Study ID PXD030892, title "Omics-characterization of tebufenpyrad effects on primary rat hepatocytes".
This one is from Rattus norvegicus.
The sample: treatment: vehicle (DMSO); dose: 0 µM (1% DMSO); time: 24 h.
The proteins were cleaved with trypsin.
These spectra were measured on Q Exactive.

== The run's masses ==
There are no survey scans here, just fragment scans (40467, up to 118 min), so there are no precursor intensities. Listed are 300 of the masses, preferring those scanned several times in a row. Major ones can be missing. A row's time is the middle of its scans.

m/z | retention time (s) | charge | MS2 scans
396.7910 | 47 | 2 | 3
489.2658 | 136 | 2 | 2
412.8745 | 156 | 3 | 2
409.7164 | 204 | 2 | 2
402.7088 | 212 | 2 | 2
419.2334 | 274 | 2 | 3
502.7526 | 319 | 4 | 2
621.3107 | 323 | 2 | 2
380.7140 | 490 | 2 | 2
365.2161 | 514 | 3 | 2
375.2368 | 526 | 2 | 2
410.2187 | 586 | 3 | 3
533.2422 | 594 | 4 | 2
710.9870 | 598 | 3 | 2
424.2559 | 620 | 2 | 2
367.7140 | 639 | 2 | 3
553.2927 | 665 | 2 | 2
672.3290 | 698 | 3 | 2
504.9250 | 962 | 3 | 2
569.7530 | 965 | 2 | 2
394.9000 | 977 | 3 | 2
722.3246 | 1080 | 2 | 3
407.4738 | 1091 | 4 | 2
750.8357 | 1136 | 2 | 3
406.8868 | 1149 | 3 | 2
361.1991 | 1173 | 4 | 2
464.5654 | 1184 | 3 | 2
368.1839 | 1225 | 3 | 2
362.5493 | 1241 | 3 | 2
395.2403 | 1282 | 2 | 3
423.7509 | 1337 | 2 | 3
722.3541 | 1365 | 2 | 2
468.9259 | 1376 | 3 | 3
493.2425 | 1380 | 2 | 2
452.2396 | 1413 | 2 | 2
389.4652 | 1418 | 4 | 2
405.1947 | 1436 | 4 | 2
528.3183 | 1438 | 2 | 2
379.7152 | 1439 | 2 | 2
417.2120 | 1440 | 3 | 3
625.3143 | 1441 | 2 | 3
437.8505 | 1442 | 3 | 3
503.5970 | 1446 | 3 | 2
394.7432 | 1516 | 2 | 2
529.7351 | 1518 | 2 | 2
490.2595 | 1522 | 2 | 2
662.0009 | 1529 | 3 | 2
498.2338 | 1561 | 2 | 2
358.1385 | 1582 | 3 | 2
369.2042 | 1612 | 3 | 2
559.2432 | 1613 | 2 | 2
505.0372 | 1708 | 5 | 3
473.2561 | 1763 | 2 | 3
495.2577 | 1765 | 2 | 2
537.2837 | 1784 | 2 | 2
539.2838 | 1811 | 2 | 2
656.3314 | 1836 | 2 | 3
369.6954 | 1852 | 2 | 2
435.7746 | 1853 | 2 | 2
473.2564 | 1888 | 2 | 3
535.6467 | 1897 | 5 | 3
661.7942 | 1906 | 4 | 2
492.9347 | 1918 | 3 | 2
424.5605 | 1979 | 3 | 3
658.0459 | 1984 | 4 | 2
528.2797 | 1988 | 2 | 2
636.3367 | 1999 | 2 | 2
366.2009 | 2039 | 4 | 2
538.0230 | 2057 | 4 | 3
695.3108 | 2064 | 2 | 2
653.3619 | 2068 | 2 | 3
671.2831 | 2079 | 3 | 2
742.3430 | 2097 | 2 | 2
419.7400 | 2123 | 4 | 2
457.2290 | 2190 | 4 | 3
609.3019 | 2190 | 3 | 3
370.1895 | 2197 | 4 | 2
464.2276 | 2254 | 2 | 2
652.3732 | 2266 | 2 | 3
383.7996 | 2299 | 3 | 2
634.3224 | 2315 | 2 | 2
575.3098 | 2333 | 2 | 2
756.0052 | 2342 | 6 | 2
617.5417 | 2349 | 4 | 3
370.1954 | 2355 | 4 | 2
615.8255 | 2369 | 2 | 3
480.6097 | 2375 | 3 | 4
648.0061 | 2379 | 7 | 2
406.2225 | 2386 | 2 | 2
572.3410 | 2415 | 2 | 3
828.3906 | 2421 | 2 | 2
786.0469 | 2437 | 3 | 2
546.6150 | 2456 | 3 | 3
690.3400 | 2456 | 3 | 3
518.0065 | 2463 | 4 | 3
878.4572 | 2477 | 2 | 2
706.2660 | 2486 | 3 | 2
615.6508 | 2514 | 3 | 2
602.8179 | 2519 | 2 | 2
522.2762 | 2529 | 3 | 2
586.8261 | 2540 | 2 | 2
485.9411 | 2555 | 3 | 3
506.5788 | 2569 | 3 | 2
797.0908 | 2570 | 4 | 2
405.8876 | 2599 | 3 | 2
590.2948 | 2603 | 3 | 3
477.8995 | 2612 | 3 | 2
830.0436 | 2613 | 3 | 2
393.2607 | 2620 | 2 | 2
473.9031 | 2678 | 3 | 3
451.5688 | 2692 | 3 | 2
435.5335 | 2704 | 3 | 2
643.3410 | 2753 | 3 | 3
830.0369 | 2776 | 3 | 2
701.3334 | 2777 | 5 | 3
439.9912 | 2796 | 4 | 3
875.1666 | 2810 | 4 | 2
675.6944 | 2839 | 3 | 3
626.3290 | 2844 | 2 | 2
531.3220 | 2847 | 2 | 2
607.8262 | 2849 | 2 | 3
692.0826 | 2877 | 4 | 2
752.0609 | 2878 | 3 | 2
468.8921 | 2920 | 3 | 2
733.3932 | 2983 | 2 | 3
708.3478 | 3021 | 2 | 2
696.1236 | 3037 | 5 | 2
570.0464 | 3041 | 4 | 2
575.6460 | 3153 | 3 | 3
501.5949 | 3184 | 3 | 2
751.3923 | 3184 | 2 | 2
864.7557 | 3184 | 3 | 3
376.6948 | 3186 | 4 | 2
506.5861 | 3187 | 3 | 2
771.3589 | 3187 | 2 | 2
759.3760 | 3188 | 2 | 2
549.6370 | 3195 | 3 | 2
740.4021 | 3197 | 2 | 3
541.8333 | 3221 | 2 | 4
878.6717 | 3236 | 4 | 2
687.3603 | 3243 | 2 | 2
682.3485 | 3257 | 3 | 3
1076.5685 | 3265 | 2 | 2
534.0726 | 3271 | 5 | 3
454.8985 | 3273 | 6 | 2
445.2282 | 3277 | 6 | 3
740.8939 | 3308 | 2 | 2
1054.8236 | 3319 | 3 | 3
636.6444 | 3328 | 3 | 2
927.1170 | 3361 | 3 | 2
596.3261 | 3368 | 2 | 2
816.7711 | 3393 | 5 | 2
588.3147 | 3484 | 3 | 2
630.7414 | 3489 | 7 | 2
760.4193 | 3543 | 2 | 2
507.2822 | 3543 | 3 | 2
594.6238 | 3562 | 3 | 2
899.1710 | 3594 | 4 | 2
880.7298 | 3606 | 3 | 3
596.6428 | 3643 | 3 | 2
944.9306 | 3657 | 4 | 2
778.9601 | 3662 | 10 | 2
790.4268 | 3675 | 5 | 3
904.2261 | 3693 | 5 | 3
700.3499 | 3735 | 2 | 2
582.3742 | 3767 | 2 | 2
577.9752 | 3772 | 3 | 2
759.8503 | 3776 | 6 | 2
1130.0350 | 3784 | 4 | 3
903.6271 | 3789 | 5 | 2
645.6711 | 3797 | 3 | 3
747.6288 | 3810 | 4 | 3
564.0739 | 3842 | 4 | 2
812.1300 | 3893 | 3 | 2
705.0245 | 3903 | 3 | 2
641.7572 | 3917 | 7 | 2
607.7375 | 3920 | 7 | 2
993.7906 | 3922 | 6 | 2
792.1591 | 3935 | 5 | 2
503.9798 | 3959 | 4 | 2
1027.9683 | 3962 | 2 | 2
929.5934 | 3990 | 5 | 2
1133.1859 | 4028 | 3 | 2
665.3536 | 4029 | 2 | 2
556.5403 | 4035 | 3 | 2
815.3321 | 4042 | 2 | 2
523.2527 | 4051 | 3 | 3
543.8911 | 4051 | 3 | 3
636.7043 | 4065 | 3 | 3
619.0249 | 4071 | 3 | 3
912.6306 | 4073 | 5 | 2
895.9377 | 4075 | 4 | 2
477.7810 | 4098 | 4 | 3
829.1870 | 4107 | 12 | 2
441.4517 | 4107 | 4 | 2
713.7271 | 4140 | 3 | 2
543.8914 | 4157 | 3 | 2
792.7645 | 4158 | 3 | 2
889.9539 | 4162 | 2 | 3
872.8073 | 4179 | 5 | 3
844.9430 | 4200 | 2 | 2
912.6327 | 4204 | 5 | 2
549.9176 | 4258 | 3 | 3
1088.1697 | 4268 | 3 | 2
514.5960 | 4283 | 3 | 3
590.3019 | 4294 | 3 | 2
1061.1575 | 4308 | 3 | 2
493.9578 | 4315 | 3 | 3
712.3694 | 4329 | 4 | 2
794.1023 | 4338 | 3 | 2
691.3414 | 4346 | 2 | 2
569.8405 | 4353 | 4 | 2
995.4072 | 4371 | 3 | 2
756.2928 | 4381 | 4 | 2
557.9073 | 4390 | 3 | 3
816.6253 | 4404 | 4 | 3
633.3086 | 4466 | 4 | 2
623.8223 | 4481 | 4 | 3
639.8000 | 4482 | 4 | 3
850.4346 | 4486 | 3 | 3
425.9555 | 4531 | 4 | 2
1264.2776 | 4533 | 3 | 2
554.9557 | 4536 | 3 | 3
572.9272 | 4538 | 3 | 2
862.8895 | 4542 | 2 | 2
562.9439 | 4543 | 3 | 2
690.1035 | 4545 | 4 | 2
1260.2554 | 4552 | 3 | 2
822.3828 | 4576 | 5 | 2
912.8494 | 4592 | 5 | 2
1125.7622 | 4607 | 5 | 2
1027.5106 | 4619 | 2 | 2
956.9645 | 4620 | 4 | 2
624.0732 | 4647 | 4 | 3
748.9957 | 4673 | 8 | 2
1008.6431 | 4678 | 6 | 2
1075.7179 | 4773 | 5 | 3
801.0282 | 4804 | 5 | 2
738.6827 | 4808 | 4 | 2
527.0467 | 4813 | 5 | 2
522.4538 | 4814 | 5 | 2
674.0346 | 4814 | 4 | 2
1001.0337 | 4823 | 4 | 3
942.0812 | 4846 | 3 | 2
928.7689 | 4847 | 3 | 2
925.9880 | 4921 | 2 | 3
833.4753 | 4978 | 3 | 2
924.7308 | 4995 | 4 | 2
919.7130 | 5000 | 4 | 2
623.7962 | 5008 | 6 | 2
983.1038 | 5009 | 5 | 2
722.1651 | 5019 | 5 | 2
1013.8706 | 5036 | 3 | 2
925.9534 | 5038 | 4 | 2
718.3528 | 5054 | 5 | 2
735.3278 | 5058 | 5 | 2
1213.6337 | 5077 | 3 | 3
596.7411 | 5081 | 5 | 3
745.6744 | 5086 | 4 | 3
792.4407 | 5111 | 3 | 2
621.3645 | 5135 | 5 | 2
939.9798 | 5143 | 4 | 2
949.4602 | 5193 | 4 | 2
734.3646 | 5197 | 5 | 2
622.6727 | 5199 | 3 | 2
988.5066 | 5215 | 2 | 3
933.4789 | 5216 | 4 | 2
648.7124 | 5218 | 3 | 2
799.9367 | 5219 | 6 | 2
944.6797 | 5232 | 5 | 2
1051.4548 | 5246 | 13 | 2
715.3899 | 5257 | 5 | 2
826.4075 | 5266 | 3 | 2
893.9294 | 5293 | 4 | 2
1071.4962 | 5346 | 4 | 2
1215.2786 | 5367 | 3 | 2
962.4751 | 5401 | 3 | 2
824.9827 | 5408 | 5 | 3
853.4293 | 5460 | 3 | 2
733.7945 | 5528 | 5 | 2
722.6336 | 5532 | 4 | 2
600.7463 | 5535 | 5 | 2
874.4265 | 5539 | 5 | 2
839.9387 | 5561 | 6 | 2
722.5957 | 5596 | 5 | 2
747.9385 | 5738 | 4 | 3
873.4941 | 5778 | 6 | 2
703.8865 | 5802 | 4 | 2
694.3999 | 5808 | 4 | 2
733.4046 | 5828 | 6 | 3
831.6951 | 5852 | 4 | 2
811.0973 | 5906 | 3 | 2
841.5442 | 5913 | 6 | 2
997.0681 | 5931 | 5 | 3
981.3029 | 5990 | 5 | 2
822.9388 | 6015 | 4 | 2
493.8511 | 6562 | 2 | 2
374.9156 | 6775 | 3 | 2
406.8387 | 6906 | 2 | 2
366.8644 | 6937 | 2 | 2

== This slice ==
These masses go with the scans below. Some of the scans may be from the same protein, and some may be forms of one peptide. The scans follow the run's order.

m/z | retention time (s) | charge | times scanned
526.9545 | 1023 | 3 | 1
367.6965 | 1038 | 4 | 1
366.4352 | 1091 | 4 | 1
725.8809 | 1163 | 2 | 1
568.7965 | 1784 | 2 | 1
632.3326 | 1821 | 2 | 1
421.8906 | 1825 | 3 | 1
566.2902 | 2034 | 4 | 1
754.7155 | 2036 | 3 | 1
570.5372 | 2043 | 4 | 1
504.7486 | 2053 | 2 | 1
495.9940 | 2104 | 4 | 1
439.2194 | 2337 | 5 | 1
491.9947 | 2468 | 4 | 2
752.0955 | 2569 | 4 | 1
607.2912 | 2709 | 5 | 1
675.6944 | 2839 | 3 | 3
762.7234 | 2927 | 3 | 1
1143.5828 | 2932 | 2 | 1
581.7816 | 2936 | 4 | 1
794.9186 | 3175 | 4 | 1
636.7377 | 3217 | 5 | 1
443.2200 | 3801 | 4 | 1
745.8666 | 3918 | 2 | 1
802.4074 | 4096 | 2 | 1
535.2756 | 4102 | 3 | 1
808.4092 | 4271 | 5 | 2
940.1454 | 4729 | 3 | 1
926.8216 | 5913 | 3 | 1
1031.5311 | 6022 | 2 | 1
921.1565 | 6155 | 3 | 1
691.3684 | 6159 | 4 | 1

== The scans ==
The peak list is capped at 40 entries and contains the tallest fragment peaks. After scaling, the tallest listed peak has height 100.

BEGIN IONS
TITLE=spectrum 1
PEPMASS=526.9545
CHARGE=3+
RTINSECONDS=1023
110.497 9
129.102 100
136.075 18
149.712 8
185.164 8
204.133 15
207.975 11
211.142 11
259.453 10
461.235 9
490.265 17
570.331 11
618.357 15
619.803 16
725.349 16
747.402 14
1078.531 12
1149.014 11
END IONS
Proposed peptide: KVINDYVEKGTQGK (high)
From: Alpha-1-antiproteinase (Serpina1, P17475)
What each peak is:
| m/z | ion |
|---|---|
| 204.133 | y(2) |
| 490.265 | y(5) |
| 618.357 | y(6) |
| 747.402 | y(7) |
| 619.803 | y(11)^2+ |
| 570.331 | b(5) |
| 129.102 | y(1)-18 |
| 211.142 | b(2)-17 |
| 136.075 | imm Y |

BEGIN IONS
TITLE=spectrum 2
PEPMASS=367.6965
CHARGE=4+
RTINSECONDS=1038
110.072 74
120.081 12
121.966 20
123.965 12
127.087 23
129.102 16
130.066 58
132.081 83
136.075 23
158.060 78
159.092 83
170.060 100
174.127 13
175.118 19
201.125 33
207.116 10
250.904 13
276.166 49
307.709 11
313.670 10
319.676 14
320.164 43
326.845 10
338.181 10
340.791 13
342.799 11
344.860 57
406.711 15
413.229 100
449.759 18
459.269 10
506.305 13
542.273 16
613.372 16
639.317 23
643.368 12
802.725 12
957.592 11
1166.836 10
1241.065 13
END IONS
Proposed peptide: WKRPFNPEHTR (very high)
From: Alpha-1-antiproteinase (Serpina1, P17475)
What each peak is:
| m/z | ion |
|---|---|
| 175.118 | y(1) |
| 276.166 | y(2) |
| 413.229 | y(3) |
| 207.116 | y(3)^2+ |
| 542.273 | y(4) |
| 639.317 | y(5) |
| 320.164 | y(5)^2+ |
| 406.711 | b(6)-17^2+ |
| 110.072 | imm H |
| 120.081 | imm F |
| 159.092 | imm W |

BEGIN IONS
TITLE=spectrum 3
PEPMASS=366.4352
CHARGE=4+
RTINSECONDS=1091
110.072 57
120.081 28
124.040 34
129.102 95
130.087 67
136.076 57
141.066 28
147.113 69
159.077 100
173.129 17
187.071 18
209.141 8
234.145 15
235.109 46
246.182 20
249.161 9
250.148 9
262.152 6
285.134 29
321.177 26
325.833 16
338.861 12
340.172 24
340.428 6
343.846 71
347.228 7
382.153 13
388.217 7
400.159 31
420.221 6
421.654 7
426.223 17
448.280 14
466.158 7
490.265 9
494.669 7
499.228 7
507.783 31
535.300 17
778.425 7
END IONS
Proposed peptide: DADFHVDKSTTVK (very high)
From: Alpha-1-antiproteinase (Serpina1, P17475)
What each peak is:
| m/z | ion |
|---|---|
| 147.113 | y(1) |
| 246.182 | y(2) |
| 347.228 | y(3) |
| 448.280 | y(4) |
| 778.425 | y(7) |
| 507.783 | y(9)^2+ |
| 338.861 | y(9)^3+ |
| 426.223 | y(11)^3+ |
| 187.071 | b(2) |
| 129.102 | y(1)-18 |
| 130.087 | y(1)-17 |
| 499.228 | b(9)-18^2+ |
| 159.077 | a(2) |
| 285.134 | int. FH |
| 400.159 | int. DFH |
| 110.072 | imm H |
| 120.081 | imm F |

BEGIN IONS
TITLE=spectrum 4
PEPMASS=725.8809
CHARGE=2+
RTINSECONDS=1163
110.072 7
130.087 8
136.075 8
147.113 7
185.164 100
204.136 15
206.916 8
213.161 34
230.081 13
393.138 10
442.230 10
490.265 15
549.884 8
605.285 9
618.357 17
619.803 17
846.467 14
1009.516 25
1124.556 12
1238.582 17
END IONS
Relative to scan 1, this peptide measures about 128.09 Da lighter. Recurring here: that scan's y(2), y(5), y(6) and y(11)^2+. Shifted by that mass: scan 1's b(5) to 442.230 (b(4) here).
Proposed peptide: VINDYVEKGTQGK (very high)
From: Alpha-1-antiproteinase (Serpina1, P17475)
What each peak is:
| m/z | ion |
|---|---|
| 147.113 | y(1) |
| 204.136 | y(2) |
| 490.265 | y(5) |
| 618.357 | y(6) |
| 846.467 | y(8) |
| 1009.516 | y(9) |
| 1124.556 | y(10) |
| 1238.582 | y(11) |
| 619.803 | y(11)^2+ |
| 213.161 | b(2) |
| 442.230 | b(4) |
| 605.285 | b(5) |
| 130.087 | y(1)-17 |
| 185.164 | a(2) |
| 393.138 | int. NDY |
| 136.075 | imm Y |

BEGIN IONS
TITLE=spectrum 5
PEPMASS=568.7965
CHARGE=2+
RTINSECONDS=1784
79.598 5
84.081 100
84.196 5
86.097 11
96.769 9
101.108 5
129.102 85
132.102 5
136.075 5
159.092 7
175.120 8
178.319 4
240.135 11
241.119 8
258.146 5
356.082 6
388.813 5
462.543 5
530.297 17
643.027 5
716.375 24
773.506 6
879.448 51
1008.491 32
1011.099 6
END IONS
Proposed peptide: KEYWQNLR (very high)
From: Betaine--homocysteine S-methyltransferase 1 (Bhmt, O09171)
What each peak is:
| m/z | ion |
|---|---|
| 175.120 | y(1) |
| 530.297 | y(4) |
| 716.375 | y(5) |
| 879.448 | y(6) |
| 1008.491 | y(7) |
| 258.146 | b(2) |
| 240.135 | b(2)-18 |
| 241.119 | b(2)-17 |
| 101.108 | a(1) |
| 84.081 | imm K-17 |
| 86.097 | imm L/I |
| 136.075 | imm Y |
| 159.092 | imm W |

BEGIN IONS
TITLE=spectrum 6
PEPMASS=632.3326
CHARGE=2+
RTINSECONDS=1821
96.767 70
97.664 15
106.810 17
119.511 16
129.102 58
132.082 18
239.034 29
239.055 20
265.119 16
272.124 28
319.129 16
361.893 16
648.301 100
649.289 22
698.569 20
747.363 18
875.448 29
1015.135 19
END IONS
Proposed peptide: STTVKVPMMNR (high)
From: Alpha-1-antiproteinase (Serpina1, P17475)
What each peak is:
| m/z | ion |
|---|---|
| 648.301 | y(5) |
| 747.363 | y(6) |
| 875.448 | y(7) |
| 272.124 | b(3)-18 |

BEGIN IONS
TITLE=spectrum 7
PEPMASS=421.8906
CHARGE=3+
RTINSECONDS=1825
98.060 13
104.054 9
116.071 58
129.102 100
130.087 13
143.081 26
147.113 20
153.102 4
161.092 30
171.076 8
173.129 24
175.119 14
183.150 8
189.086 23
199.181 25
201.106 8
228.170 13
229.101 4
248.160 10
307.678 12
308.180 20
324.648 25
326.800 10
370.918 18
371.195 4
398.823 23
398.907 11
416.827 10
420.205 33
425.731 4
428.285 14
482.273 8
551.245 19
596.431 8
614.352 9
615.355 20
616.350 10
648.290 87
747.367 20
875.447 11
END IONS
The same neutral mass as scan 6, in a different charge state and at about the same time. The peaks in common include that scan's y(5), y(6) and y(7).
Proposed peptide: STTVKVPMMNR (very high)
From: Alpha-1-antiproteinase (Serpina1, P17475)
What each peak is:
| m/z | ion |
|---|---|
| 175.119 | y(1) |
| 420.205 | y(3) |
| 551.245 | y(4) |
| 648.290 | y(5) |
| 324.648 | y(5)^2+ |
| 747.367 | y(6) |
| 875.447 | y(7) |
| 189.086 | b(2) |
| 171.076 | b(2)-18 |
| 371.195 | b(4)-18 |
| 161.092 | a(2) |
| 428.285 | int. TVKV |
| 104.054 | imm M |

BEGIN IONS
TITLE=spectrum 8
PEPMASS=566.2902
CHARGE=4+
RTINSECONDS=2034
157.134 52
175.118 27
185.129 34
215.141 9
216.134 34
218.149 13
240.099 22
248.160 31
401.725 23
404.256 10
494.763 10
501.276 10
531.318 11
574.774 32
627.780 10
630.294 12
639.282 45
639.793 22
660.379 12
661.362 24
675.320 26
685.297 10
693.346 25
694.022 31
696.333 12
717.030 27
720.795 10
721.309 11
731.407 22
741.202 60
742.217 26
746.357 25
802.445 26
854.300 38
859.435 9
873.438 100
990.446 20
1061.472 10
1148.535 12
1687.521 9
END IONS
Proposed peptide: IASGRPYNPSMSKPDAWGVTK (high)
From: Betaine--homocysteine S-methyltransferase 1 (Bhmt, O09171)
What each peak is:
| m/z | ion |
|---|---|
| 248.160 | y(2) |
| 404.256 | y(4) |
| 661.362 | y(6) |
| 873.438 | y(8) |
| 501.276 | y(9)^2+ |
| 693.346 | y(19)^3+ |
| 717.030 | y(20)^3+ |
| 185.129 | b(2) |
| 859.435 | b(8) |
| 157.134 | a(2) |

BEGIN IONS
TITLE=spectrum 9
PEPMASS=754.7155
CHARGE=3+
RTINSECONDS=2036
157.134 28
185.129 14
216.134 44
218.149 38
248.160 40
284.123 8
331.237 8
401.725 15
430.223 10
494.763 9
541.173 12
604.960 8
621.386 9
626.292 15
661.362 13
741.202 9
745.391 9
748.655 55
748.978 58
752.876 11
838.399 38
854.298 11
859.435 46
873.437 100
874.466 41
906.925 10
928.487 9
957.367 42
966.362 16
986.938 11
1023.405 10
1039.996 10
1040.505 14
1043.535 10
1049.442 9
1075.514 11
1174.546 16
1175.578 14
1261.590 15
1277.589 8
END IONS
The same neutral mass as scan 8, in a different charge state and at about the same time. Shared peaks include that scan's b(2), b(8), y(2), y(6) and y(8).
Proposed peptide: IASGRPYNPSMSKPDAWGVTK (high)
From: Betaine--homocysteine S-methyltransferase 1 (Bhmt, O09171)
What each peak is:
| m/z | ion |
|---|---|
| 248.160 | y(2) |
| 661.362 | y(6) |
| 873.437 | y(8) |
| 185.129 | b(2) |
| 745.391 | b(7) |
| 859.435 | b(8) |
| 430.223 | b(8)^2+ |
| 1043.535 | b(10) |
| 1174.546 | b(11) |
| 1261.590 | b(12) |
| 157.134 | a(2) |
| 284.123 | int. PDA |
| 626.292 | int. PDAWGV |

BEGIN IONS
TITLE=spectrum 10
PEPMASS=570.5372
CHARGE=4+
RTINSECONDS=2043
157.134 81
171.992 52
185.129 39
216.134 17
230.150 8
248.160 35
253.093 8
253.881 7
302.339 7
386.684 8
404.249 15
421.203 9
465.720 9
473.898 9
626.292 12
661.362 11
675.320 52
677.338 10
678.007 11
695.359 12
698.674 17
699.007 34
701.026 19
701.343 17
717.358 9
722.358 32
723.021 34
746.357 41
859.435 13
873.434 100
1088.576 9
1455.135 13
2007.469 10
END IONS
Proposed peptide: IASGRPYNPSM[Oxidation]SKPDAWGVTK at M+1 (moderate); alternatively IASGRPYNP[Oxidation]SMSKPDAWGVTK at M+1 (very low)
The fragments leave the site open.
From: Betaine--homocysteine S-methyltransferase 1 (Bhmt, O09171)
What each peak is (top candidate):
| m/z | ion |
|---|---|
| 248.160 | y(2) |
| 404.249 | y(4) |
| 661.362 | y(6) |
| 873.434 | y(8) |
| 1088.576 | y(10) |
| 473.898 | y(13)^3+ |
| 698.674 | y(19)^3+ |
| 722.358 | y(20)^3+ |
| 185.129 | b(2) |
| 859.435 | b(8) |
| 230.150 | y(2)-18 |
| 701.343 | y(13)-18^2+ |
| 157.134 | a(2) |
| 216.134 | int. SK |
| 626.292 | int. PDAWGV |
| 699.007 | y(19)^3+ iso1 |

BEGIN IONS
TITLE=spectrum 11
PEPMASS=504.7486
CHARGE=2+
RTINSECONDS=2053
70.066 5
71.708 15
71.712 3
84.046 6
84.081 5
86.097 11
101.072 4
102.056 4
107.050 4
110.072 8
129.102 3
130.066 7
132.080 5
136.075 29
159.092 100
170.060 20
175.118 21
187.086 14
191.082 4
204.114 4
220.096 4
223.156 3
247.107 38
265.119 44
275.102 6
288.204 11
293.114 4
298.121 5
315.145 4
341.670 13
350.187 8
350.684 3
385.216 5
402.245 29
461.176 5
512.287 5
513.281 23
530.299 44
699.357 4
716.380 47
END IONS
Compared with scan 5, the neutral mass is about 128.10 Da lighter. The peaks in common include that scan's y(1), y(4) and y(5).
Proposed peptide: EYWQNLR (very high)
From: Betaine--homocysteine S-methyltransferase 1 (Bhmt, O09171)
What each peak is:
| m/z | ion |
|---|---|
| 175.118 | y(1) |
| 288.204 | y(2) |
| 402.245 | y(3) |
| 530.299 | y(4) |
| 716.380 | y(5) |
| 293.114 | b(2) |
| 385.216 | y(3)-17 |
| 513.281 | y(4)-17 |
| 699.357 | y(5)-17 |
| 350.187 | y(5)-17^2+ |
| 275.102 | b(2)-18 |
| 461.176 | b(3)-18 |
| 102.056 | a(1) |
| 265.119 | a(2) |
| 315.145 | int. WQ |
| 84.046 | imm E-18 |
| 86.097 | imm L/I |
| 101.072 | imm Q |
| 136.075 | imm Y |
| 159.092 | imm W |

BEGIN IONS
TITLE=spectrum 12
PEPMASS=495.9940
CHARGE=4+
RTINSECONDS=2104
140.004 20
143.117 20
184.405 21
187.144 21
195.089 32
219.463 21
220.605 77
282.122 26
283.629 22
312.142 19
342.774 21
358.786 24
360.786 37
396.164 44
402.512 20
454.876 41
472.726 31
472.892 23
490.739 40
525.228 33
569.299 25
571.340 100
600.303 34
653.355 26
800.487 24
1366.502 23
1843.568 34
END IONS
Proposed peptide: HGSWGSGLDM[Oxidation]HTKPWIR (high)
From: Betaine--homocysteine S-methyltransferase 1 (Bhmt, O09171)
What each peak is:
| m/z | ion |
|---|---|
| 571.340 | y(4) |
| 800.487 | y(6) |
| 600.303 | y(9)^2+ |
| 195.089 | b(2) |
| 282.122 | b(3) |
| 525.228 | b(5) |

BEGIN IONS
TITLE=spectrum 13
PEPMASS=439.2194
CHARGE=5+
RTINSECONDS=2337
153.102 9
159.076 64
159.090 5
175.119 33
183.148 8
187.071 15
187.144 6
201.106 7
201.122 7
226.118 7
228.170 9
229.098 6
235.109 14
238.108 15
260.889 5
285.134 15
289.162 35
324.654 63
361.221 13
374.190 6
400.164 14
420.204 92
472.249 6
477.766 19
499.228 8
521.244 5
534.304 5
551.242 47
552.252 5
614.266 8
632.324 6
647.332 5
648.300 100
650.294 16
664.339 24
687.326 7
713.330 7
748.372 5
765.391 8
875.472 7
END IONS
Proposed peptide: DADFHVDKSTTVKVPMMNR at M+1 (very high)
From: Alpha-1-antiproteinase (Serpina1, P17475)
What each peak is:
| m/z | ion |
|---|---|
| 175.119 | y(1) |
| 289.162 | y(2) |
| 420.204 | y(3) |
| 551.242 | y(4) |
| 648.300 | y(5) |
| 324.654 | y(5)^2+ |
| 374.190 | y(6)^2+ |
| 875.472 | y(7) |
| 632.324 | y(11)^2+ |
| 187.071 | b(2) |
| 499.228 | b(9)-18^2+ |
| 650.294 | b(12)-17^2+ |
| 159.076 | a(2) |
| 201.122 | int. TV |
| 228.170 | int. VK |
| 285.134 | int. FH |
| 400.164 | int. DFH |

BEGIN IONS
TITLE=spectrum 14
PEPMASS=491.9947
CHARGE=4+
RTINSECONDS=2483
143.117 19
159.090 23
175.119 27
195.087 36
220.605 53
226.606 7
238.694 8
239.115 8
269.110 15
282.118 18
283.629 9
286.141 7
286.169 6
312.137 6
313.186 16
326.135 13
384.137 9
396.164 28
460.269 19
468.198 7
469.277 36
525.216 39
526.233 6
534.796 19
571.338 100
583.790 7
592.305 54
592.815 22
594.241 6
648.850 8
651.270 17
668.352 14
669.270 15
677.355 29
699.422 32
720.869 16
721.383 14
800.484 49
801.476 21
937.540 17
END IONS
Against scan 12, the neutral mass is about 16.00 Da lighter. Recurring here: scan 12's b(2), b(3), b(5), y(4) and y(6). Shifted by that mass, divided by the ion's charge: that scan's y(9)^2+ to 592.305.
Proposed peptide: HGSWGSGLDMHTKPWIR (very high)
From: Betaine--homocysteine S-methyltransferase 1 (Bhmt, O09171)
What each peak is:
| m/z | ion |
|---|---|
| 175.119 | y(1) |
| 571.338 | y(4) |
| 286.169 | y(4)^2+ |
| 699.422 | y(5) |
| 800.484 | y(6) |
| 937.540 | y(7) |
| 469.277 | y(7)^2+ |
| 313.186 | y(7)^3+ |
| 534.796 | y(8)^2+ |
| 592.305 | y(9)^2+ |
| 648.850 | y(10)^2+ |
| 677.355 | y(11)^2+ |
| 720.869 | y(12)^2+ |
| 195.087 | b(2) |
| 282.118 | b(3) |
| 468.198 | b(4) |
| 525.216 | b(5) |
| 669.270 | b(7) |
| 460.269 | y(7)-18^2+ |
| 583.790 | y(9)-17^2+ |
| 668.352 | y(11)-18^2+ |
| 594.241 | b(6)-18 |
| 651.270 | b(7)-18 |
| 326.135 | b(7)-18^2+ |
| 239.115 | int. HT |
| 286.141 | int. GLD |
| 159.090 | imm W |

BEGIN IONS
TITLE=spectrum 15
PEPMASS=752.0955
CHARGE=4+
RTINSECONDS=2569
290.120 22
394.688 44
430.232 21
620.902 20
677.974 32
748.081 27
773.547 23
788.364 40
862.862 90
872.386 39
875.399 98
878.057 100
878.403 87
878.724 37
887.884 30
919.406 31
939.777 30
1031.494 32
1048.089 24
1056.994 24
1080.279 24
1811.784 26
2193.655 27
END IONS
Proposed peptide: TSGKPIAATMC[Carbamidomethyl]IGPEGDLHGVSPGEC[Carbamidomethyl]AVR with a calcium ion in place of two protons (+37.947 Da) (unlocalised) (low)
From: Betaine--homocysteine S-methyltransferase 1 (Bhmt, O09171), if the peptide is right
What each peak is:
| m/z | ion |
|---|---|
| 788.364 | y(7) |
| 394.688 | y(7)^2+ |
| 875.399 | y(8) |
| 1031.494 | y(10) |
| 887.884 | y(17)^2+ |
| 878.057 | y(25)^3+ |
| 939.777 | y(27)^3+ |
| 862.862 | b(17)^2+ |
| 919.406 | b(18)^2+ |
| 677.974 | b(20)^3+ |
| 1056.994 | b(21)-18^2+ |

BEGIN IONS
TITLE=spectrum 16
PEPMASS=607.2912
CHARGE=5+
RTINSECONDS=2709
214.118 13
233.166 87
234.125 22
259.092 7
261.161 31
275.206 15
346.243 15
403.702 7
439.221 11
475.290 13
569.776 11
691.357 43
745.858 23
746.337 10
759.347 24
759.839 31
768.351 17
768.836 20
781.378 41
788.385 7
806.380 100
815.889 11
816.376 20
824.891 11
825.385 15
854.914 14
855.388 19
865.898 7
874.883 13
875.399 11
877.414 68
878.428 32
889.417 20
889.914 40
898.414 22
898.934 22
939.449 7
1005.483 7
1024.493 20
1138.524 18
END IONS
Proposed peptide: FLEEVKNNYHSEAFSVNFADSEEAKK (very high)
From: Alpha-1-antiproteinase (Serpina1, P17475)
What each peak is:
| m/z | ion |
|---|---|
| 275.206 | y(2) |
| 346.243 | y(3) |
| 475.290 | y(4) |
| 691.357 | y(6) |
| 806.380 | y(7) |
| 403.702 | y(7)^2+ |
| 877.414 | y(8) |
| 439.221 | y(8)^2+ |
| 1024.493 | y(9) |
| 1138.524 | y(10) |
| 569.776 | y(10)^2+ |
| 261.161 | b(2) |
| 745.858 | b(12)^2+ |
| 781.378 | b(13)^2+ |
| 854.914 | b(14)^2+ |
| 898.414 | b(15)^2+ |
| 788.385 | y(7)-18 |
| 889.417 | b(15)-18^2+ |
| 889.914 | b(15)-17^2+ |
| 939.449 | b(16)-17^2+ |
| 233.166 | a(2) |
| 214.118 | int. VN |
| 259.092 | int. EE |

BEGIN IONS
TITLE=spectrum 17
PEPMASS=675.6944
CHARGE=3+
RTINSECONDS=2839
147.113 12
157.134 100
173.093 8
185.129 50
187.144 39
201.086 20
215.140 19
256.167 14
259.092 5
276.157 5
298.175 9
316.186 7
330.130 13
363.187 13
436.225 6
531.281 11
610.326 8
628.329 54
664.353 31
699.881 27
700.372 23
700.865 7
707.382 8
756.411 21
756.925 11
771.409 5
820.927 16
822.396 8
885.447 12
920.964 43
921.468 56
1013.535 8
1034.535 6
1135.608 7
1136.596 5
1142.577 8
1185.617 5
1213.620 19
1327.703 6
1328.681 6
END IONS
Proposed peptide: AIAEELAPERGFLPPASEK (very high)
From: Betaine--homocysteine S-methyltransferase 1 (Bhmt, O09171) (or a close relative)
What each peak is:
| m/z | ion |
|---|---|
| 147.113 | y(1) |
| 276.157 | y(2) |
| 363.187 | y(3) |
| 531.281 | y(5) |
| 628.329 | y(6) |
| 1327.703 | y(12) |
| 664.353 | y(12)^2+ |
| 699.881 | y(13)^2+ |
| 756.411 | y(14)^2+ |
| 820.927 | y(15)^2+ |
| 885.447 | y(16)^2+ |
| 920.964 | y(17)^2+ |
| 185.129 | b(2) |
| 256.167 | b(3) |
| 173.093 | y(3)-18^2+ |
| 610.326 | y(6)-18 |
| 436.225 | y(8)-17^2+ |
| 1213.620 | y(11)-17 |
| 157.134 | a(2) |
| 201.086 | int. AE |
| 259.092 | int. EE |
| 330.130 | int. AEE |
| 921.468 | y(17)^2+ iso1 |

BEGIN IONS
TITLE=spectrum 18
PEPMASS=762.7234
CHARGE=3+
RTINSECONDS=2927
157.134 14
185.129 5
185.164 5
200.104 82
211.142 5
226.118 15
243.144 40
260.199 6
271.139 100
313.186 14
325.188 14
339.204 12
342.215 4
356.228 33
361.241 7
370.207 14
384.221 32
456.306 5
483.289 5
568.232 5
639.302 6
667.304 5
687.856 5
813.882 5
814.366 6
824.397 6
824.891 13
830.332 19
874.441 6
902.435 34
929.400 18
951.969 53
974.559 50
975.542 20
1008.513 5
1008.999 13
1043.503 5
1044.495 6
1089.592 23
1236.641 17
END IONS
Proposed peptide: AGAAIVGVNC[Carbamidomethyl]HFDPSTSLQTIK (high)
From: Betaine--homocysteine S-methyltransferase 1 (Bhmt, O09171)
What each peak is:
| m/z | ion |
|---|---|
| 260.199 | y(2) |
| 361.241 | y(3) |
| 974.559 | y(9) |
| 1089.592 | y(10) |
| 1236.641 | y(11) |
| 824.397 | y(14)^2+ |
| 902.435 | y(16)^2+ |
| 951.969 | y(17)^2+ |
| 1008.513 | y(18)^2+ |
| 200.104 | b(3) |
| 271.139 | b(4) |
| 384.221 | b(5) |
| 483.289 | b(6) |
| 243.144 | a(4) |
| 356.228 | a(5) |
| 157.134 | int. AI-28 |
| 185.129 | int. AI |
| 313.186 | int. GAAI |
| 370.207 | int. VGVN |

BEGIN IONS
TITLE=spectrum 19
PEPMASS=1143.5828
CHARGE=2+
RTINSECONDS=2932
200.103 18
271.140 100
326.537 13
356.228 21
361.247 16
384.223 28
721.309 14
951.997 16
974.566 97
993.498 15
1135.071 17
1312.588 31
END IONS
The same neutral mass as scan 18, in a different charge state and at about the same time. Recurring here: that scan's b(3), b(4), b(5), y(3) and y(9).
Proposed peptide: AGAAIVGVNC[Carbamidomethyl]HFDPSTSLQTIK (low)
From: Betaine--homocysteine S-methyltransferase 1 (Bhmt, O09171), if the peptide is right
What each peak is:
| m/z | ion |
|---|---|
| 361.247 | y(3) |
| 974.566 | y(9) |
| 200.103 | b(3) |
| 271.140 | b(4) |
| 384.223 | b(5) |
| 1312.588 | b(13) |
| 356.228 | a(5) |
| 1135.071 | p-17^2+ |

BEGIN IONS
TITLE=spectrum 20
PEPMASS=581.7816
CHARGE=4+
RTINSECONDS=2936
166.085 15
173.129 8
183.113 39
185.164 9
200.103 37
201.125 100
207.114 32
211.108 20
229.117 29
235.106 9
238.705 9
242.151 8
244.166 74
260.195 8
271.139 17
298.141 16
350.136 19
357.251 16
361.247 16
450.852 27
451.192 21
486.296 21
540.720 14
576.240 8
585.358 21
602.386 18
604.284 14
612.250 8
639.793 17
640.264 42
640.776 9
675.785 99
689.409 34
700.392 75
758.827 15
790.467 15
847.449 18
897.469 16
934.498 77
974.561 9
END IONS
Proposed peptide: AGAAIVGVNC[Carbamidomethyl]HFDPSTSLQTIK with a calcium ion in place of two protons (+37.947 Da) (unlocalised) (low)
From: Betaine--homocysteine S-methyltransferase 1 (Bhmt, O09171), if the peptide is right
What each peak is:
| m/z | ion |
|---|---|
| 260.195 | y(2) |
| 361.247 | y(3) |
| 602.386 | y(5) |
| 689.409 | y(6) |
| 790.467 | y(7) |
| 974.561 | y(9) |
| 200.103 | b(3) |
| 271.139 | b(4) |
| 675.785 | b(13)^2+ |
| 585.358 | y(5)-17 |
| 758.827 | b(15)-18^2+ |

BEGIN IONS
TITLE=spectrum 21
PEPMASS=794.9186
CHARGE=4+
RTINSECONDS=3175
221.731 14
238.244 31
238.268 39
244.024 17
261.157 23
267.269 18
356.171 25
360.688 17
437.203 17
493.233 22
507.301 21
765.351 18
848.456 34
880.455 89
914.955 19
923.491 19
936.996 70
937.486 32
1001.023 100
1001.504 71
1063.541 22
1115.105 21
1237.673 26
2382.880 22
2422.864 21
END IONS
Proposed peptide: AFHHLLQTLNRPDSELQLNTGNGLFVNK (high)
From: Alpha-1-antiproteinase (Serpina1, P17475)
What each peak is:
| m/z | ion |
|---|---|
| 261.157 | y(2) |
| 507.301 | y(4) |
| 848.456 | y(8) |
| 1063.541 | y(10) |
| 1001.504 | y(18)^2+ |
| 1115.105 | y(20)^2+ |
| 356.171 | b(3) |
| 493.233 | b(4) |
| 880.455 | b(15)^2+ |
| 936.996 | b(16)^2+ |
| 1001.023 | b(17)^2+ |
| 914.955 | y(17)-17^2+ |

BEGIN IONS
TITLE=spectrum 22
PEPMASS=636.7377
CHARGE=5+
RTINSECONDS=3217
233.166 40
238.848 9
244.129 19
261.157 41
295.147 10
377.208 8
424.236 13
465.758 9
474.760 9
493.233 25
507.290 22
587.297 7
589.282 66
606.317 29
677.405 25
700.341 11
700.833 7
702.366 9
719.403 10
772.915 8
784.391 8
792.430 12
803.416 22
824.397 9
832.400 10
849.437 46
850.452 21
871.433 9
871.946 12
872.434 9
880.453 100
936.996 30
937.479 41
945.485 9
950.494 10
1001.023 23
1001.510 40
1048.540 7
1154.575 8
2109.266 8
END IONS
Proposed peptide: AFHHLLQTLNRPDSELQLNTGN[Deamidated]GLFVNK at M+2 (high)
From: Alpha-1-antiproteinase (Serpina1, P17475)
What each peak is:
| m/z | ion |
|---|---|
| 261.157 | y(2) |
| 507.290 | y(4) |
| 677.405 | y(6) |
| 792.430 | y(7) |
| 950.494 | y(9) |
| 493.233 | b(4) |
| 606.317 | b(5) |
| 719.403 | b(6) |
| 424.236 | b(7)^2+ |
| 474.760 | b(8)^2+ |
| 880.453 | b(15)^2+ |
| 587.297 | b(15)^3+ |
| 936.996 | b(16)^2+ |
| 1001.023 | b(17)^2+ |
| 244.129 | y(2)-17 |
| 465.758 | b(8)-18^2+ |
| 871.946 | b(15)-17^2+ |

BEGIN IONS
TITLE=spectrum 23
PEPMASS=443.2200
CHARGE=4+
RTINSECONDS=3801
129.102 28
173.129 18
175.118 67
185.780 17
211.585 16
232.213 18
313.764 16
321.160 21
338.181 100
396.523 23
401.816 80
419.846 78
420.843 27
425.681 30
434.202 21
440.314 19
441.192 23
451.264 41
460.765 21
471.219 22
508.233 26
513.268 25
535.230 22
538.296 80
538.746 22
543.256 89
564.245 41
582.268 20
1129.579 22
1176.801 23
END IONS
Proposed peptide: KISSNLADFAFSLYR and a calcium ion in place of two protons (+37.947 Da), position not fixed by the fragments (high)
From: Alpha-1-antiproteinase (Serpina1, P17475)
What each peak is:
| m/z | ion |
|---|---|
| 175.118 | y(1) |
| 338.181 | y(2) |
| 451.264 | y(3) |
| 538.296 | y(4) |
| 564.245 | y(9)^2+ |
| 434.202 | b(8)^2+ |
| 513.268 | b(5)-17 |
| 425.681 | b(8)-17^2+ |

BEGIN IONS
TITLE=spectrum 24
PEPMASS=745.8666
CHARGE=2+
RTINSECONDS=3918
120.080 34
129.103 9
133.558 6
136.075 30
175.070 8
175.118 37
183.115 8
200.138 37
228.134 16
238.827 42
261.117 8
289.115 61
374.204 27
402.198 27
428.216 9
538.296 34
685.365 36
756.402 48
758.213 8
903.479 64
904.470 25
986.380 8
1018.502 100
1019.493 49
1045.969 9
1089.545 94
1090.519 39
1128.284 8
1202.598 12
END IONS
Proposed peptide: SSNLADFAFSLYR (very high)
From: Alpha-1-antiproteinase (Serpina1, P17475)
What each peak is:
| m/z | ion |
|---|---|
| 175.118 | y(1) |
| 538.296 | y(4) |
| 685.365 | y(5) |
| 756.402 | y(6) |
| 903.479 | y(7) |
| 1018.502 | y(8) |
| 1089.545 | y(9) |
| 1202.598 | y(10) |
| 175.070 | b(2) |
| 289.115 | b(3) |
| 402.198 | b(4) |
| 261.117 | a(3) |
| 374.204 | a(4) |
| 200.138 | int. NL-28 |
| 228.134 | int. NL |
| 120.080 | imm F |
| 136.075 | imm Y |

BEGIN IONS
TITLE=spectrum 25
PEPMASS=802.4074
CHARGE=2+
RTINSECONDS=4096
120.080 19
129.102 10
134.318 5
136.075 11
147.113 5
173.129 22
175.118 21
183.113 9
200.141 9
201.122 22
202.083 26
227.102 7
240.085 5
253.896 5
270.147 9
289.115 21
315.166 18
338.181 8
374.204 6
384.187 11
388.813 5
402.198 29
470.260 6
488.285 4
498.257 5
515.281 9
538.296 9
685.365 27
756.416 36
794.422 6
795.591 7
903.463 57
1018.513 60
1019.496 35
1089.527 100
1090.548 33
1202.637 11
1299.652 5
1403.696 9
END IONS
Compared with scan 24, the neutral mass is about 113.08 Da heavier. Recurring here: scan 24's y(1), y(4), y(5), y(6), y(7), y(8) and y(9). Shifted by that mass: scan 24's b(3) to 402.198 (b(4) here), b(4) to 515.281 (b(5) here).
Proposed peptide: ISSNLADFAFSLYR (very high)
From: Alpha-1-antiproteinase (Serpina1, P17475)
What each peak is:
| m/z | ion |
|---|---|
| 175.118 | y(1) |
| 338.181 | y(2) |
| 538.296 | y(4) |
| 685.365 | y(5) |
| 756.416 | y(6) |
| 903.463 | y(7) |
| 1018.513 | y(8) |
| 1089.527 | y(9) |
| 1202.637 | y(10) |
| 1403.696 | y(12) |
| 201.122 | b(2) |
| 402.198 | b(4) |
| 515.281 | b(5) |
| 1299.652 | y(11)-17 |
| 183.113 | b(2)-18 |
| 270.147 | b(3)-18 |
| 384.187 | b(4)-18 |
| 498.257 | b(5)-17 |
| 173.129 | a(2) |
| 374.204 | a(4) |
| 202.083 | int. SN |
| 289.115 | int. SSN |
| 315.166 | int. SNL |
| 120.080 | imm F |
| 136.075 | imm Y |

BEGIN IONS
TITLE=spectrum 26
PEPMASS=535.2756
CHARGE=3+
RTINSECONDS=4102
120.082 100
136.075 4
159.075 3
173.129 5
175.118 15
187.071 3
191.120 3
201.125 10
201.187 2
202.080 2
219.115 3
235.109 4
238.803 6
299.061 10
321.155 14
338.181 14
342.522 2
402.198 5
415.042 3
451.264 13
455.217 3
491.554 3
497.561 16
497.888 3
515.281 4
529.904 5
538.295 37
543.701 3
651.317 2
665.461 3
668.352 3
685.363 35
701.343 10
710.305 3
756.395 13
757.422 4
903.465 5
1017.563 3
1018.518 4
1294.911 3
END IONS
Same neutral mass as scan 25, in a different charge state and at about the same time. The peaks in common include scan 25's b(2), b(4), b(5), y(1), y(2), y(4), y(5) and y(7).
Proposed peptide: ISSNLADFAFSLYR (very high)
From: Alpha-1-antiproteinase (Serpina1, P17475)
What each peak is:
| m/z | ion |
|---|---|
| 175.118 | y(1) |
| 338.181 | y(2) |
| 451.264 | y(3) |
| 538.295 | y(4) |
| 685.363 | y(5) |
| 756.395 | y(6) |
| 903.465 | y(7) |
| 201.125 | b(2) |
| 402.198 | b(4) |
| 515.281 | b(5) |
| 701.343 | b(7) |
| 321.155 | y(2)-17 |
| 173.129 | a(2) |
| 159.075 | int. AD-28 |
| 187.071 | int. AD |
| 202.080 | int. SN |
| 235.109 | int. FS |
| 120.082 | imm F |
| 136.075 | imm Y |

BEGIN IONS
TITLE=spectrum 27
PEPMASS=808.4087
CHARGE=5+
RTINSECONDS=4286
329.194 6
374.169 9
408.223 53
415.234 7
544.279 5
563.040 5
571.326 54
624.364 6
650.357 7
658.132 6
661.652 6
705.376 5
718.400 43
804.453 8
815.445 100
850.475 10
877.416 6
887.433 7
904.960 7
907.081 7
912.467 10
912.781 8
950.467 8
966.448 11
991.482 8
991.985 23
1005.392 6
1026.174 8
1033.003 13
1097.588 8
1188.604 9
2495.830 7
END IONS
Proposed peptide: LKAYLM[Oxidation]SHALAYHTPDC[Carbamidomethyl]GKQGFIDLPEFPFGLEPR at M+3 (low)
From: Betaine--homocysteine S-methyltransferase 1 (Bhmt, O09171), if the peptide is right
What each peak is:
| m/z | ion |
|---|---|
| 571.326 | y(5) |
| 718.400 | y(6) |
| 815.445 | y(7) |
| 408.223 | y(7)^2+ |
| 1188.604 | y(10) |
| 415.234 | int. PFGL |
| 544.279 | int. PFGLE |

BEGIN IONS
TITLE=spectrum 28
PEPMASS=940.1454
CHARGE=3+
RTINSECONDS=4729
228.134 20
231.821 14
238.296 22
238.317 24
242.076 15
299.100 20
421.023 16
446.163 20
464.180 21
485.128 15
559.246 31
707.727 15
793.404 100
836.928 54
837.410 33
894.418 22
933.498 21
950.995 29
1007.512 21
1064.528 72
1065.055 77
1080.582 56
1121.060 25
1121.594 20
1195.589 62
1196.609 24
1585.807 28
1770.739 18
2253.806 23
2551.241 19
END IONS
Proposed peptide: none found

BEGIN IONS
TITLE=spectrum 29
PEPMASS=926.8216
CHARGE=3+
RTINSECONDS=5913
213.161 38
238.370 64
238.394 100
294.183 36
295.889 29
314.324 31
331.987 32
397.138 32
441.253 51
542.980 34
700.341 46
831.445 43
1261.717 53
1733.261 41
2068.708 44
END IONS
Proposed peptide: IVDLM[Oxidation]KQLDEDTVFALVNYIFFK at M+1 (low)
From: Alpha-1-antiproteinase (Serpina1, P17475), if the peptide is right
What each peak is:
| m/z | ion |
|---|---|
| 294.183 | y(2) |
| 441.253 | y(3) |
| 831.445 | y(6) |
| 1261.717 | y(10) |
| 213.161 | b(2) |
| 700.341 | b(12)-18^2+ |

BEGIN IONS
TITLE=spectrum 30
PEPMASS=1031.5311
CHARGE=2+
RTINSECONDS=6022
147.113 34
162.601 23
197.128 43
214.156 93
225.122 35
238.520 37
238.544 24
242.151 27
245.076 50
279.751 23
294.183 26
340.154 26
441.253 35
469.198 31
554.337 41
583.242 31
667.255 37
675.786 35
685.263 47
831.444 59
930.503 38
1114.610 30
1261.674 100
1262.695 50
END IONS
Proposed peptide: QLDEDTVFALVNYIFFK (very high)
From: Alpha-1-antiproteinase (Serpina1, P17475)
What each peak is:
| m/z | ion |
|---|---|
| 147.113 | y(1) |
| 294.183 | y(2) |
| 441.253 | y(3) |
| 554.337 | y(4) |
| 831.444 | y(6) |
| 930.503 | y(7) |
| 242.151 | b(2) |
| 225.122 | b(2)-17 |
| 340.154 | b(3)-17 |
| 469.198 | b(4)-17 |
| 583.242 | b(5)-18 |
| 685.263 | b(6)-17 |
| 214.156 | a(2) |

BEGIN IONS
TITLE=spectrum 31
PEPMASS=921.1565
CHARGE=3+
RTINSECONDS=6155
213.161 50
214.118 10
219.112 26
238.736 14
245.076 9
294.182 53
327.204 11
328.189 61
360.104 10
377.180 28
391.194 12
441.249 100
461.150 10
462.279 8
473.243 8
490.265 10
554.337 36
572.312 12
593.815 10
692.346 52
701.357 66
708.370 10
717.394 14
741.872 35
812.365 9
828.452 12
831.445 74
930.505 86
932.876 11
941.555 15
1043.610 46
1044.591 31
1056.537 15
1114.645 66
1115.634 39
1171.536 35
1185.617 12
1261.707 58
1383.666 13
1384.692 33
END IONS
Against scan 30, this peptide measures about 699.40 Da heavier. Recurring here: scan 30's y(2), y(3), y(4), y(6) and y(7). Shifted by that mass: scan 30's b(2) to 941.555 (b(8) here).
Proposed peptide: IVDLMKQLDEDTVFALVNYIFFK (very high)
From: Alpha-1-antiproteinase (Serpina1, P17475)
What each peak is:
| m/z | ion |
|---|---|
| 294.182 | y(2) |
| 441.249 | y(3) |
| 554.337 | y(4) |
| 717.394 | y(5) |
| 831.445 | y(6) |
| 930.505 | y(7) |
| 1043.610 | y(8) |
| 1114.645 | y(9) |
| 1261.707 | y(10) |
| 213.161 | b(2) |
| 328.189 | b(3) |
| 572.312 | b(5) |
| 828.452 | b(7) |
| 941.555 | b(8) |
| 1185.617 | b(10) |
| 701.357 | b(12)^2+ |
| 462.279 | b(8)-18^2+ |
| 1383.666 | b(12)-18 |
| 1384.692 | b(12)-17 |
| 692.346 | b(12)-18^2+ |
| 741.872 | b(13)-18^2+ |
| 214.118 | int. VN |
| 327.204 | int. LVN |
| 360.104 | int. DED |
| 490.265 | int. LVNY |

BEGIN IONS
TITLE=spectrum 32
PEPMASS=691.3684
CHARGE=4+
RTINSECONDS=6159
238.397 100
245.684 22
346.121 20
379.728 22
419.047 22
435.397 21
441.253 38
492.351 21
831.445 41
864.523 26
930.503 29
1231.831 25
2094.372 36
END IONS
Proposed peptide: IVDLMKQLDEDTVFALVNYIFFK at M+1 (low)
From: Alpha-1-antiproteinase (Serpina1, P17475), if the peptide is right
What each peak is:
| m/z | ion |
|---|---|
| 441.253 | y(3) |
| 831.445 | y(6) |
| 930.503 | y(7) |

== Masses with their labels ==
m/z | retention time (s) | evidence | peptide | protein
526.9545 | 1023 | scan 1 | KVINDYVEKGTQGK | Serpina1
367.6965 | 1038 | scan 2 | WKRPFNPEHTR | Serpina1
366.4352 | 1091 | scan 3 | DADFHVDKSTTVK | Serpina1
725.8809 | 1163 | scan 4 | VINDYVEKGTQGK | Serpina1
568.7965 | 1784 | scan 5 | KEYWQNLR | Bhmt
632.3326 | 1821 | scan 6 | STTVKVPMMNR | Serpina1
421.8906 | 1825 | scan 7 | STTVKVPMMNR | Serpina1
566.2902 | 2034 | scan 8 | IASGRPYNPSMSKPDAWGVTK | Bhmt
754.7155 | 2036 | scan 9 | IASGRPYNPSMSKPDAWGVTK | Bhmt
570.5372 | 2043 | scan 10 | IASGRPYNPSM[Oxidation]SKPDAWGVTK at M+1 (site uncertain) | Bhmt
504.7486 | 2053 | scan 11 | EYWQNLR | Bhmt
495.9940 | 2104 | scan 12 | HGSWGSGLDM[Oxidation]HTKPWIR | Bhmt
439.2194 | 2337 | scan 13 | DADFHVDKSTTVKVPMMNR at M+1 | Serpina1
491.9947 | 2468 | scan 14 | HGSWGSGLDMHTKPWIR | Bhmt
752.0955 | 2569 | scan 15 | TSGKPIAATMC[Carbamidomethyl]IGPEGDLHGVSPGEC[Carbamidomethyl]AVR with a calcium ion in place of two protons (+37.947 Da); the site is not settled (only a guess) | Bhmt, if the peptide is right
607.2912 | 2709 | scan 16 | FLEEVKNNYHSEAFSVNFADSEEAKK | Serpina1
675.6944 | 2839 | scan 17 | AIAEELAPERGFLPPASEK | Bhmt (or a close relative)
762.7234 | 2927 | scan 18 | AGAAIVGVNC[Carbamidomethyl]HFDPSTSLQTIK | Bhmt
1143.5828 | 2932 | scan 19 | AGAAIVGVNC[Carbamidomethyl]HFDPSTSLQTIK (uncertain) | Bhmt, if the peptide is right
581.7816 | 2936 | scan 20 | AGAAIVGVNC[Carbamidomethyl]HFDPSTSLQTIK, carrying a calcium ion in place of two protons (+37.947 Da) at an undetermined site (only a guess) | Bhmt, if the peptide is right
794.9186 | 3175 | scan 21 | AFHHLLQTLNRPDSELQLNTGNGLFVNK | Serpina1
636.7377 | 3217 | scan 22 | AFHHLLQTLNRPDSELQLNTGN[Deamidated]GLFVNK at M+2 | Serpina1
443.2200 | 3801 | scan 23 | KISSNLADFAFSLYR and a calcium ion in place of two protons (+37.947 Da), position not fixed by the fragments | Serpina1
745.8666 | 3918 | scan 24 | SSNLADFAFSLYR | Serpina1
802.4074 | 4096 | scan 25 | ISSNLADFAFSLYR | Serpina1
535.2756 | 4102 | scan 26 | ISSNLADFAFSLYR | Serpina1
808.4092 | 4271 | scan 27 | LKAYLM[Oxidation]SHALAYHTPDC[Carbamidomethyl]GKQGFIDLPEFPFGLEPR at M+3 (uncertain) | Bhmt, if the peptide is right
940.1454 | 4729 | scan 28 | unlabelled | -
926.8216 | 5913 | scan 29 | IVDLM[Oxidation]KQLDEDTVFALVNYIFFK at M+1 (uncertain) | Serpina1, if the peptide is right
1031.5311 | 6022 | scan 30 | QLDEDTVFALVNYIFFK | Serpina1
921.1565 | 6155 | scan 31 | IVDLMKQLDEDTVFALVNYIFFK | Serpina1
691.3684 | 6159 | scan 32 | IVDLMKQLDEDTVFALVNYIFFK at M+1 (uncertain) | Serpina1, if the peptide is right

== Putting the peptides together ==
- Scans 1, 2, 3, 4, 6, 7, 13, 16, 21, 22, 23, 24, 25, 26, 30 and 31: 13 peptides of Alpha-1-antiproteinase (Serpina1, P17475). These scans cover residues 43-57, 113-140, 148-209 and 212-241 of its 411 residues. Scans 29 and 32 may belong here too.
- Scans 5, 8, 9, 10, 11, 12, 14, 17 and 18: 6 peptides of Betaine--homocysteine S-methyltransferase 1 (Bhmt, O09171). These scans cover residues 208-229, 309-344 and 349-377 of its 407 residues. 1 of the peptides could also come from a close relative. Scans 15, 19, 20 and 27 may belong here too.